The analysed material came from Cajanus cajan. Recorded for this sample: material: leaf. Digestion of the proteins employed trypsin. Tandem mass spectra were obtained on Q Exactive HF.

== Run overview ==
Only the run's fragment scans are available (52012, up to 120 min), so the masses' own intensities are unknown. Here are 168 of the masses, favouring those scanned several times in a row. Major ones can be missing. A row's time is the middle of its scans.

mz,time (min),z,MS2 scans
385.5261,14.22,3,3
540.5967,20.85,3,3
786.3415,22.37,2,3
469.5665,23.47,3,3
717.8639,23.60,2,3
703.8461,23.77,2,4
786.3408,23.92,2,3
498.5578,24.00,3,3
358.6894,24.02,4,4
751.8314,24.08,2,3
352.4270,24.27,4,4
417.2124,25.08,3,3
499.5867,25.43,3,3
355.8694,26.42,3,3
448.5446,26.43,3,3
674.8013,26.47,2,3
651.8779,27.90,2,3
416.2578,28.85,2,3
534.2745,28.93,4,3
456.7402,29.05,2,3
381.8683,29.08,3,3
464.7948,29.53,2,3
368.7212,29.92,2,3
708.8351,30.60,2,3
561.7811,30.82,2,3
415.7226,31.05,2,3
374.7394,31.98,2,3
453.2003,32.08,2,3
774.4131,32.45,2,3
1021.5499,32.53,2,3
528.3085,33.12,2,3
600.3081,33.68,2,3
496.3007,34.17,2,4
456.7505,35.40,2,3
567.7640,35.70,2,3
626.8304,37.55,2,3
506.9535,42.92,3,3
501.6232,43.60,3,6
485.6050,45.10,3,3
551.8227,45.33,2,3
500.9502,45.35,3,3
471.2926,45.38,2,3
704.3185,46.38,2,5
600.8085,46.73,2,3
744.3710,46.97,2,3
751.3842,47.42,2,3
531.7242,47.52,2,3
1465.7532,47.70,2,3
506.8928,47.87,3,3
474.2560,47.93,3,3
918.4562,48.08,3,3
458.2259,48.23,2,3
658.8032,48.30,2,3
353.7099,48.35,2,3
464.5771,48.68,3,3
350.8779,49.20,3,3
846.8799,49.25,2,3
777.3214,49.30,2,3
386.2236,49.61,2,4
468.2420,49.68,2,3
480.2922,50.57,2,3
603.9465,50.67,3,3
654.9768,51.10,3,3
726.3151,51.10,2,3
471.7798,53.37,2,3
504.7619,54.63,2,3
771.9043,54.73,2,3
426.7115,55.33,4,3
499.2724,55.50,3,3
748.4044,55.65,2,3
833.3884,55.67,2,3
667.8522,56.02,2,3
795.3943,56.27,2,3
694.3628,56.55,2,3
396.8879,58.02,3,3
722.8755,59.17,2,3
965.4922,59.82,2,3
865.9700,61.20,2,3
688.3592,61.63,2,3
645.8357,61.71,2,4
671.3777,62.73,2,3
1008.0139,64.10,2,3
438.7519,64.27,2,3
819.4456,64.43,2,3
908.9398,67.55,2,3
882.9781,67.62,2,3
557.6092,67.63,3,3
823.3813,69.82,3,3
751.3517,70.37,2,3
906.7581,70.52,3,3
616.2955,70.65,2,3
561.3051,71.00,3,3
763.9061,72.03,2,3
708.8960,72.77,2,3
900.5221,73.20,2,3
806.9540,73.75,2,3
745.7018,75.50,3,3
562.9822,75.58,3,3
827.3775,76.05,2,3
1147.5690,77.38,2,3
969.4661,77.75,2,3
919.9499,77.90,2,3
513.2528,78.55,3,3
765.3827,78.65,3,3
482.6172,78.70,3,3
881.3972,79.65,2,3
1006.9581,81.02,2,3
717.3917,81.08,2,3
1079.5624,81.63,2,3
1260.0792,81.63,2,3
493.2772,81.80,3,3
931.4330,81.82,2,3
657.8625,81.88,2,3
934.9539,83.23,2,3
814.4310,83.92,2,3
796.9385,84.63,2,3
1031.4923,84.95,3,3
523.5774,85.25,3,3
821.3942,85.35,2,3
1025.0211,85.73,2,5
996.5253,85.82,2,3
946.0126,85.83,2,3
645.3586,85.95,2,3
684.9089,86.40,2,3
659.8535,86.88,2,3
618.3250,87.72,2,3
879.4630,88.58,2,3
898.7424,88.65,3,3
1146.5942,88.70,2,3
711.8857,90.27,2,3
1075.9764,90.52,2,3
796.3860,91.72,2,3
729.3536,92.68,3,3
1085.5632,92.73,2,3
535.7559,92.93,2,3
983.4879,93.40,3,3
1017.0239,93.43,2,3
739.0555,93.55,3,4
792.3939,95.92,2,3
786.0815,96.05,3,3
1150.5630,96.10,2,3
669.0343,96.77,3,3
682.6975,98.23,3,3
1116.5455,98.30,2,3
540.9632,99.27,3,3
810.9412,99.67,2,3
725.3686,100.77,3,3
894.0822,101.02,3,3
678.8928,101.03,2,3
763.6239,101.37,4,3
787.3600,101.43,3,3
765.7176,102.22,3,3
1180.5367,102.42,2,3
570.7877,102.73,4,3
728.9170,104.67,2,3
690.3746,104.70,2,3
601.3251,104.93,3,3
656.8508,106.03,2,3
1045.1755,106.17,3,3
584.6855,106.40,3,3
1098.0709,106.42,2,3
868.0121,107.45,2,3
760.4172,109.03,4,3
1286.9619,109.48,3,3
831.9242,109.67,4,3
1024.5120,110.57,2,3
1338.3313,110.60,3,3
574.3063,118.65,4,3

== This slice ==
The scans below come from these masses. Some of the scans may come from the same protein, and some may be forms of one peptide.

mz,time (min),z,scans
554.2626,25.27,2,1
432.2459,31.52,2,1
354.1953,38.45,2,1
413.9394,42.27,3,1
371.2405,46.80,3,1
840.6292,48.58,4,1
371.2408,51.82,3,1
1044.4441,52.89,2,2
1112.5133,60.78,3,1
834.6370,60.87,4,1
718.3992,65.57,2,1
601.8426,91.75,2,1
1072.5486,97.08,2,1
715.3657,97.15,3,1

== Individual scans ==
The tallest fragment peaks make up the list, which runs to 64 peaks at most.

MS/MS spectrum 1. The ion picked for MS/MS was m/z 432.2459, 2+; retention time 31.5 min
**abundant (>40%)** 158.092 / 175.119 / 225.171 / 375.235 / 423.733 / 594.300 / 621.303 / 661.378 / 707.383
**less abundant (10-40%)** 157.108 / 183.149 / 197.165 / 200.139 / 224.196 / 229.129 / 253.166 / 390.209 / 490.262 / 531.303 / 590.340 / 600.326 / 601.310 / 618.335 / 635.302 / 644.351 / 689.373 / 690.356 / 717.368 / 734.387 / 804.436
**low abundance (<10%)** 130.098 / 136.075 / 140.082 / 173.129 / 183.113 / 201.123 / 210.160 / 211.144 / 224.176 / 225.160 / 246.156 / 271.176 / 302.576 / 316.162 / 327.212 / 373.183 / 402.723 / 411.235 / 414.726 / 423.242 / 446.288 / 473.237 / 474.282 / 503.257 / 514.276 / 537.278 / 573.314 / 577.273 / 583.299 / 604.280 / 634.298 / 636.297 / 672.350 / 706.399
Leading candidate: RLGFGSAR, 0.99
Explained peaks: y1-H2O (157.108), y1-NH3 (158.092), y1 (175.119), y2-NH3 (229.129), y2 (246.156), b2-NH3 (253.166), y3-NH3 (316.162), b3 (327.212), y4-NH3 (373.183), y4 (390.209), precursor-H2O(2+) (423.242), precursor-NH3(2+) (423.733), a4 (446.288), b4 (474.282), b5-NH3 (514.276), b5 (531.303), y5 (537.278), y6-NH3 (577.273), a6 (590.340), y6 (594.300), b6-H2O (600.326), b6-NH3 (601.310), b6 (618.335), a7 (661.378), b7-NH3 (672.350), b7 (689.373), y7-NH3 (690.356), y7 (707.383)

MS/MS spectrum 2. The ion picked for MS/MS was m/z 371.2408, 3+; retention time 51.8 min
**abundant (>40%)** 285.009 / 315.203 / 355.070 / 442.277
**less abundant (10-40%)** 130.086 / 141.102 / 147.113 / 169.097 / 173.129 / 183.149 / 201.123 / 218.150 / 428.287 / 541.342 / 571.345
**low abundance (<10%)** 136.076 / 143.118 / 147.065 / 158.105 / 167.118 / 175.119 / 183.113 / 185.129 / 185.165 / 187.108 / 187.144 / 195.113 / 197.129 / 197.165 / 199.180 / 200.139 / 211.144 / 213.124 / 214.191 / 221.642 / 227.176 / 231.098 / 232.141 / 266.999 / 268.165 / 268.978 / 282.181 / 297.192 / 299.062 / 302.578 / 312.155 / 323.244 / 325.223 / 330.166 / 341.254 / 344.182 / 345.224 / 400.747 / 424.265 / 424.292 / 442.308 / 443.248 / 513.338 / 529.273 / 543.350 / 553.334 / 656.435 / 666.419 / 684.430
Leading candidate: KIVTEILPAK, 0.99
Explained peaks: y1-NH3 (130.086), y1 (147.113), y3(2+) (158.105), y2-H2O (200.139), y2-NH3 (201.123), a2 (214.191), y2 (218.150), LPA internal (282.181), y3-H2O (297.192), VTE-H2O internal (312.155), y3 (315.203), b3-H2O (323.244), VTE internal (330.166), b3 (341.254), TEI internal (344.182), b4-H2O (424.292), y4 (428.287), IVTE internal (443.248), a5 (543.350), b5-H2O (553.334), b5 (571.345), a6 (656.435), b6-H2O (666.419), b6 (684.430)

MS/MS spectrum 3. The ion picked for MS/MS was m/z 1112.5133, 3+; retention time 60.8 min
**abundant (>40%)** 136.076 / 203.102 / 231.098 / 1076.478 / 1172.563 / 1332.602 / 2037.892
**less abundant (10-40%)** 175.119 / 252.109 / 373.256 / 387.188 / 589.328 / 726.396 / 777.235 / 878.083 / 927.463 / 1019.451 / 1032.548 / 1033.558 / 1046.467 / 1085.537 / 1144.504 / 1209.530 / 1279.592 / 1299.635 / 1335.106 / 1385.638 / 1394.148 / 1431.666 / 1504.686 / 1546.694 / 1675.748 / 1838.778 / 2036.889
Leading candidate: TEVGYTQGLVHNPTYEDVC[+57.0215]SGTSNHSEVVR, 0.99
Explained peaks: imm(Y) (136.076), y1 (175.119), a2 (203.102), b2 (231.098), HN internal (252.109), y3 (373.256), b4 (387.188), y5 (589.328), y6 (726.396), y8 (927.463), y10 (1085.537), y20(2+) (1144.504), y11 (1172.563), b12 (1299.635), y12 (1332.602), y13 (1431.666), y14 (1546.694), y15 (1675.748), y16 (1838.778), y18 (2036.889), y18 M+1 (2037.892)

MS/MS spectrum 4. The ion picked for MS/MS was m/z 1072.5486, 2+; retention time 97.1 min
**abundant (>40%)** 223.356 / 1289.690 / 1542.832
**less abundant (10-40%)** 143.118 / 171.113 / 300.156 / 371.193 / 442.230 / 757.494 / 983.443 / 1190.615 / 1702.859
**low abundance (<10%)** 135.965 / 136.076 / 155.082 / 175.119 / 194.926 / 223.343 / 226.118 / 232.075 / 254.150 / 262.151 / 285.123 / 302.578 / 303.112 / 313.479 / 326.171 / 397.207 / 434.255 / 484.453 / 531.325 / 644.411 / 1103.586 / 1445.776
Leading candidate: AVEAAC[+57.0215]PGVVSC[+57.0215]ADILALATR, 0.99
Explained peaks: a2 (143.118), PG internal (155.082), b2 (171.113), y1 (175.119), AC[+57.0215] internal (232.075), PGV internal (254.150), b3 (300.156), AAC[+57.0215] internal (303.112), b4 (371.193), b5 (442.230), y5 (531.325), y6 (644.411), y7 (757.494), y10 (1103.586), y11 (1190.615), y12 (1289.690), y14 (1445.776), y15 (1542.832), y16 (1702.859)

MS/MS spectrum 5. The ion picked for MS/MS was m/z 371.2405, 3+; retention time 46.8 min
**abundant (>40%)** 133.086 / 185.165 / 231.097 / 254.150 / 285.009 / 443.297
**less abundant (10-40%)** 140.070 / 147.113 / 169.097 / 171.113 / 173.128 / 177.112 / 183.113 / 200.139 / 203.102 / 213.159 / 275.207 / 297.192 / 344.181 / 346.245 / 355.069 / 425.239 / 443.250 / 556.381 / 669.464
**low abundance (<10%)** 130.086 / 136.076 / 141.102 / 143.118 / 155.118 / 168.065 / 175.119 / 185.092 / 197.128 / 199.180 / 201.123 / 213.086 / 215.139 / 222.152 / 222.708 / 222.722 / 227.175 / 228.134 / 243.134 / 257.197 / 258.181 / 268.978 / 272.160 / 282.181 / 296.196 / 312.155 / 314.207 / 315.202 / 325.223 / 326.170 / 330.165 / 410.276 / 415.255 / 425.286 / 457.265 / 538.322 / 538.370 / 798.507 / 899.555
Leading candidate: IVTEILPAKK, 0.99
Explained peaks: y1-NH3 (130.086), y1 (147.113), a2 (185.165), b2 (213.159), y4(2+) (222.152), y2-H2O (257.197), y2-NH3 (258.181), y2 (275.207), LPA internal (282.181), b3-H2O (296.196), PAK internal (297.192), VTE-H2O internal (312.155), b3 (314.207), TEI-H2O internal (326.170), VTE internal (330.165), TEI internal (344.181), y3 (346.245), LPAK internal (410.276), a4 (415.255), b4-H2O (425.239), y4-H2O (425.286), b4 (443.250), y4 (443.297), TEIL internal (457.265), b5-H2O (538.322), y5 (556.381), y6 (669.464), y7 (798.507), y8 (899.555)

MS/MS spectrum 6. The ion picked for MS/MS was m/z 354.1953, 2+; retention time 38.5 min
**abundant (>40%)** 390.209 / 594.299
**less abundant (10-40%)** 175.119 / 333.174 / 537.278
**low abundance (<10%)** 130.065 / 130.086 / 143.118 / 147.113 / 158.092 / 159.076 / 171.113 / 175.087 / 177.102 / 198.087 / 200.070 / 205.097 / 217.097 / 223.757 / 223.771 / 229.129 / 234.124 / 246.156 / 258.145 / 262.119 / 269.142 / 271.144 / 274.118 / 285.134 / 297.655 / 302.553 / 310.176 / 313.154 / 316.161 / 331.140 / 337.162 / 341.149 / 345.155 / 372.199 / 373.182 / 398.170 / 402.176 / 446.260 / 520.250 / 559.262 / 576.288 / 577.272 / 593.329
Relative to scan 1, the neutral mass is about 156.10 Da lighter. Shared peaks include scan 1's y1, y2, y4, y5 and y6. Moved by the same mass: scan 1's b3 to 171.113 (b2 here).
Leading candidate: LGFGSAR, 0.90
Explained peaks: a2 (143.118), y1-NH3 (158.092), SA internal (159.076), b2 (171.113), y1 (175.119), GF-CO internal (177.102), GF internal (205.097), y2-NH3 (229.129), y2 (246.156), GFG internal (262.119), y5(2+) (269.142), y6(2+) (297.655), y3-NH3 (316.161), y4-H2O (372.199), y4-NH3 (373.182), y4 (390.209), y5-NH3 (520.250), y5 (537.278), y6-H2O (576.288), y6-NH3 (577.272), y6 (594.299)

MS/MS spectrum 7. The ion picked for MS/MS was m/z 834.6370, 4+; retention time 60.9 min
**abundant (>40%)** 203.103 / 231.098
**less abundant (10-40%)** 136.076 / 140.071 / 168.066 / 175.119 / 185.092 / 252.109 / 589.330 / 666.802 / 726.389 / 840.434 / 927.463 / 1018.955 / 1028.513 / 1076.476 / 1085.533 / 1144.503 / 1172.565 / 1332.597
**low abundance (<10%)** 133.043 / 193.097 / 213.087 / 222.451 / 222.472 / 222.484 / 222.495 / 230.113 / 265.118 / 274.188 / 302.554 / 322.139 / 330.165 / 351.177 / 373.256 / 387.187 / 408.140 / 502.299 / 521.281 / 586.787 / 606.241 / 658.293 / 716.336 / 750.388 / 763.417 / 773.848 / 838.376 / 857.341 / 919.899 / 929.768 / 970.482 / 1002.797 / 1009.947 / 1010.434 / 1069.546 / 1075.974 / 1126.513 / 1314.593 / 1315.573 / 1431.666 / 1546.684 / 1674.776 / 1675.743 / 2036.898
The same neutral mass as scan 3, in a different charge state and at about the same time. The peaks in common include scan 3's y10, y11, y12, y13, y14, y15, y18 and y20(2+).
Leading candidate: TEVGYTQGLVHNPTYEDVC[+57.0215]SGTSNHSEVVR, 0.99
Explained peaks: imm(C(cam)) (133.043), imm(Y) (136.076), y1 (175.119), a2 (203.103), b2-H2O (213.087), TQ internal (230.113), b2 (231.098), HN internal (252.109), YT internal (265.118), y2 (274.188), GYT internal (322.139), b3 (330.165), VHN internal (351.177), y3 (373.256), b4 (387.187), YED internal (408.140), y4 (502.299), y11(2+) (586.787), y5 (589.330), PTYED internal (606.241), y12-NH3(2+) (658.293), y12(2+) (666.802), y13(2+) (716.336), y6 (726.389), y14(2+) (773.848), y15(2+) (838.376), y7 (840.434), y16(2+) (919.899), y8 (927.463), y27(3+) (1002.797), y18-H2O(2+) (1009.947), y18-NH3(2+) (1010.434), y18(2+) (1018.955), y9 (1028.513), y19(2+) (1075.974), y19(2+) M+1 (1076.476), y10 (1085.533), y20(2+) (1144.503), y11 (1172.565), y12-H2O (1314.593), y12-NH3 (1315.573), y12 (1332.597), y13 (1431.666), y14 (1546.684), y15 (1675.743), y18 (2036.898)

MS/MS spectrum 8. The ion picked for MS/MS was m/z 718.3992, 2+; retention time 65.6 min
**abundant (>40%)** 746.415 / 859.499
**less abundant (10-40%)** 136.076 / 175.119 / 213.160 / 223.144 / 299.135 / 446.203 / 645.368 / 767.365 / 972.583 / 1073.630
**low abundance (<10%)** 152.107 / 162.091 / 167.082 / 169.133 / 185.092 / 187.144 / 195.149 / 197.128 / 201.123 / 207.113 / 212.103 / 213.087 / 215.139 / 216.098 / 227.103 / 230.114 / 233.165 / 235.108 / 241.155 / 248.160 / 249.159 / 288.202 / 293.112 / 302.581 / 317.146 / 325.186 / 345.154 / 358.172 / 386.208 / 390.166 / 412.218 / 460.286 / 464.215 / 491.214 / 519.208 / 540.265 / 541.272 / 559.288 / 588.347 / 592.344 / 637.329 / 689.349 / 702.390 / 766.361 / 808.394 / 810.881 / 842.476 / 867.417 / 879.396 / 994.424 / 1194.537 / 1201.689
Leading candidate: FSQTIITGQATLR, 0.99
Explained peaks: y1 (175.119), TI-CO internal (187.144), TI-H2O internal (197.128), a2 (207.113), QT-H2O internal (212.103), TI internal (215.139), SQ internal (216.098), QT internal (230.114), b2 (235.108), y2 (288.202), SQT-H2O internal (299.135), SQT internal (317.146), b3-H2O (345.154), TGQA internal (358.172), b4-H2O (446.203), y4 (460.286), b4 (464.215), b5-H2O (559.288), y5 (588.347), y11-H2O(2+) (592.344), y6 (645.368), y7 (746.415), y8-NH3 (842.476), y8 (859.499), y9 (972.583), y10 (1073.630), y11 (1201.689)

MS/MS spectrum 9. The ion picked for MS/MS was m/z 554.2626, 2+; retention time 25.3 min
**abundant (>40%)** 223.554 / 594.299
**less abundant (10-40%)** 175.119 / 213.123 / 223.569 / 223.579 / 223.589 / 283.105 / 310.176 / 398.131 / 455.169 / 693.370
Leading candidate: QGNDVGAQYR, 0.90
Explained peaks: y1 (175.119), b3-NH3 (283.105), b4-NH3 (398.131), y5 (594.299), y6 (693.370)

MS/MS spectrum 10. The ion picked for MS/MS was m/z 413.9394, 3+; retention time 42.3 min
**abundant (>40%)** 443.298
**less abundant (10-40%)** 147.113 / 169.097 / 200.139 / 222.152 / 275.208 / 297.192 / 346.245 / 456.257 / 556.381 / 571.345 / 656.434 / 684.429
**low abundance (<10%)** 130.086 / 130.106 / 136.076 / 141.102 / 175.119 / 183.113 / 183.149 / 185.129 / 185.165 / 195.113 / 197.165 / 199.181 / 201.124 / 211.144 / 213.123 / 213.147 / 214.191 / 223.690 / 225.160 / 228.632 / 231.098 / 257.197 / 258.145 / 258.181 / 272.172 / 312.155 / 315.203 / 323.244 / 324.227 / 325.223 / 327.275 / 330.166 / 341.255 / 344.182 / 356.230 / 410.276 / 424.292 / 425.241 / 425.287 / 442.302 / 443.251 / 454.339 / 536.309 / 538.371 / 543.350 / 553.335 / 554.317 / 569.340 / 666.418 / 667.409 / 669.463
Against scan 2, this peptide measures about 128.10 Da heavier. Shared peaks include that scan's b3, b5, b6 and y1. Moved by the same mass, divided by the ion's charge: that scan's y2 to 346.245 (y3 here), y3 to 443.298 (y4 here), y3(2+) to 222.152 (y4(2+) here), y4 to 556.381 (y5 here).
Leading candidate: KIVTEILPAKK, 0.99
Explained peaks: y1-NH3 (130.086), PA-CO internal (141.102), y1 (147.113), PA internal (169.097), VT-H2O internal (183.113), LP-CO internal (183.149), AK internal (200.139), VT internal (201.124), LP internal (211.144), a2 (214.191), y4(2+) (222.152), b2-NH3 (225.160), TE internal (231.098), y2-H2O (257.197), y2-NH3 (258.181), y2 (275.208), PAK internal (297.192), VTE-H2O internal (312.155), b3-H2O (323.244), b3-NH3 (324.227), VTE internal (330.166), b3 (341.255), TEI internal (344.182), y3 (346.245), LPAK internal (410.276), b4-H2O (424.292), y4-H2O (425.287), b4 (442.302), IVTE internal (443.251), y4 (443.298), a5 (543.350), b5-H2O (553.335), b5-NH3 (554.317), y5 (556.381), b5 (571.345), a6 (656.434), b6-H2O (666.418), b6-NH3 (667.409), y6 (669.463), b6 (684.429)

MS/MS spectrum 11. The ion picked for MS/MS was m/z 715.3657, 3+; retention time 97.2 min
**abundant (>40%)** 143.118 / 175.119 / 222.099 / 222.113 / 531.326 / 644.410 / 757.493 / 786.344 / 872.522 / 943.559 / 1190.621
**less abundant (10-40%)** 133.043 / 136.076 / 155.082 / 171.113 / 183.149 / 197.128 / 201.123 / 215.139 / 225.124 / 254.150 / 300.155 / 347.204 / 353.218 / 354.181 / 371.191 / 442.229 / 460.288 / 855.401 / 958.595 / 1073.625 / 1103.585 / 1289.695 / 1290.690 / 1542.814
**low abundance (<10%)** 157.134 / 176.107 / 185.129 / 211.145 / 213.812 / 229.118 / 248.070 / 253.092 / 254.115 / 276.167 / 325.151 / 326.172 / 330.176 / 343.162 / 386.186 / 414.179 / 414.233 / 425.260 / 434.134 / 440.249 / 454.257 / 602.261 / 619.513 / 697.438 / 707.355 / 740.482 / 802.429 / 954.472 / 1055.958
Same neutral mass as scan 4, at another charge and at about the same time. Recurring here: scan 4's b5, y1, y5, y6, y7, y10, y11 and y12.
Leading candidate: AVEAAC[+57.0215]PGVVSC[+57.0215]ADILALATR, 0.99
Explained peaks: imm(C(cam)) (133.043), a2 (143.118), PG internal (155.082), LA-CO internal (157.134), b2 (171.113), y1 (175.119), LA internal (185.129), VE-CO internal (201.123), VE internal (229.118), SC[+57.0215] internal (248.070), PGV internal (254.150), y2 (276.167), b3 (300.155), y3-NH3 (330.176), y3 (347.204), PGVV internal (353.218), b4 (371.191), C[+57.0215]PGV internal (414.179), a5 (414.233), SC[+57.0215]AD internal (434.134), PGVVS internal (440.249), b5 (442.229), y4 (460.288), y5 (531.326), b6 (602.261), y6 (644.410), y7 (757.493), b9 (855.401), y8 (872.522), y9 (943.559), b10 (954.472), y10 (1103.585), y11 (1190.621), y12 (1289.695), y12 M+1 (1290.690)

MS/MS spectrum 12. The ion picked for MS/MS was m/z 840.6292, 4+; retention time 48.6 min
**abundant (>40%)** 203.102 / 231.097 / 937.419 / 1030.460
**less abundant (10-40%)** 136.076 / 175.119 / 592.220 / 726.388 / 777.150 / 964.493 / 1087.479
Leading candidate: TEVGYSQGNLHNPSYEDVC[+57.0215]SGTTHHSEVVR, 0.60; none of these, 0.40
Explained peaks: imm(Y) (136.076), y1 (175.119), a2 (203.102), b2 (231.097), PSYED internal (592.220), y6 (726.388), y25(3+) (937.419), y8 (964.493), y18(2+) (1030.460), y19(2+) (1087.479)

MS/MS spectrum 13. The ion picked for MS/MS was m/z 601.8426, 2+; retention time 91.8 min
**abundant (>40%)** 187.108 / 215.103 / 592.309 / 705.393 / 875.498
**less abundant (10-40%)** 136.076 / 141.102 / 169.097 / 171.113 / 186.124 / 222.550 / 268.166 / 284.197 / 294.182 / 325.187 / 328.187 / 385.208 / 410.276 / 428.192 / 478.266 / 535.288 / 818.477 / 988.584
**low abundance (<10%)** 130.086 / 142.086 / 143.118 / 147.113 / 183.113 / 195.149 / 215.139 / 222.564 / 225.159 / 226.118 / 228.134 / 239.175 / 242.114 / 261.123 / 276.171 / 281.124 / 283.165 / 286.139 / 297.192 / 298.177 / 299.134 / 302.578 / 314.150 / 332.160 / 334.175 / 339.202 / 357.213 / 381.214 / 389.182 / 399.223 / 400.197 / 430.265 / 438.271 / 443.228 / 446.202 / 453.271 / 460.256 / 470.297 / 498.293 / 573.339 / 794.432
Leading candidate: DVIGLLGGPSFK, 0.99
Explained peaks: y1-NH3 (130.086), IG-CO internal (143.118), y1 (147.113), IG internal (171.113), a2 (187.108), b2 (215.103), LGG internal (228.134), GPS internal (242.114), y2-H2O (276.171), IGL internal (284.197), y2 (294.182), GGPS internal (299.134), PSF-H2O internal (314.150), LGGP internal (325.187), b3 (328.187), PSF internal (332.160), a4 (357.213), y3 (381.214), b4 (385.208), GPSF internal (389.182), y4-H2O (460.256), a5 (470.297), y4 (478.266), b5 (498.293), y5 (535.288), y6 (592.309), y7 (705.393), y8 (818.477), y9 (875.498), y10 (988.584)

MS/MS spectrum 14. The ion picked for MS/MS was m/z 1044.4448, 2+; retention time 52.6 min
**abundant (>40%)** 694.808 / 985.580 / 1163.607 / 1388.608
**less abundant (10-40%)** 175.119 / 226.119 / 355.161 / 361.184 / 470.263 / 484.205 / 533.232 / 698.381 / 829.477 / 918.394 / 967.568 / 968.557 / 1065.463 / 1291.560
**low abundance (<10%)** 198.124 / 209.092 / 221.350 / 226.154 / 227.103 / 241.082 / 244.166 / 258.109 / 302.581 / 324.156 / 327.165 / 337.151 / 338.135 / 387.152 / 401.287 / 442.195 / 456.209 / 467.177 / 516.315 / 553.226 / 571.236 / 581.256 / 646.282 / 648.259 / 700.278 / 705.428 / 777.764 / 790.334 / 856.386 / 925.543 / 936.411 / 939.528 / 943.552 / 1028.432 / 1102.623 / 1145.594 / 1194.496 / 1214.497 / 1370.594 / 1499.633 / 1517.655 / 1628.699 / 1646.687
Leading candidate: unidentified

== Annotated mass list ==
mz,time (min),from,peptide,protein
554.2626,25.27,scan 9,QGNDVGAQYR,a variant or close relative of peptide-methionine (S)-S-oxide reductase (A0A151U2A2)
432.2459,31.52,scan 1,RLGFGSAR,peptide-methionine (S)-S-oxide reductase (A0A151U2A2)
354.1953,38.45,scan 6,LGFGSAR,peptide-methionine (S)-S-oxide reductase (A0A151U2A2)
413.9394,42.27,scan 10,KIVTEILPAKK,peptide-methionine (S)-S-oxide reductase (A0A151U2A2)
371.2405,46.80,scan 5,IVTEILPAKK,peptide-methionine (S)-S-oxide reductase (A0A151U2A2)
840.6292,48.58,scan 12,TEVGYSQGNLHNPSYEDVC[+57.0215]SGTTHHSEVVR (uncertain),"a variant or close relative of peptide-methionine (S)-S-oxide reductase (A0A151U2A2), if the peptide is right"
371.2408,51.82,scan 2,KIVTEILPAK,peptide-methionine (S)-S-oxide reductase (A0A151U2A2)
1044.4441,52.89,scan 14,unknown,-
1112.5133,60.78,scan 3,TEVGYTQGLVHNPTYEDVC[+57.0215]SGTSNHSEVVR,peptide-methionine (S)-S-oxide reductase (A0A151U2A2)
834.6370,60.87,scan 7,TEVGYTQGLVHNPTYEDVC[+57.0215]SGTSNHSEVVR,peptide-methionine (S)-S-oxide reductase (A0A151U2A2)
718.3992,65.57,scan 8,FSQTIITGQATLR,Peroxidase (A0A151RV49)
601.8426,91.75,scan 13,DVIGLLGGPSFK,Peroxidase (A0A151RV49)
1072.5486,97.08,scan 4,AVEAAC[+57.0215]PGVVSC[+57.0215]ADILALATR,Peroxidase (A0A151RV49)
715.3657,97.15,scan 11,AVEAAC[+57.0215]PGVVSC[+57.0215]ADILALATR,Peroxidase (A0A151RV49)

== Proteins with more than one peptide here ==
- Scans 1, 2, 3, 5, 6, 7, 9 and 10: 7 peptides of peptide-methionine (S)-S-oxide reductase (KK1_006026, A0A151U2A2) or of its close relatives. Scan 12 may belong here too.
- Scans 4, 8, 11 and 13: 3 peptides of Peroxidase (KK1_031987, A0A151RV49). These scans cover residues 53-65 and 113-145 of its 334 residues.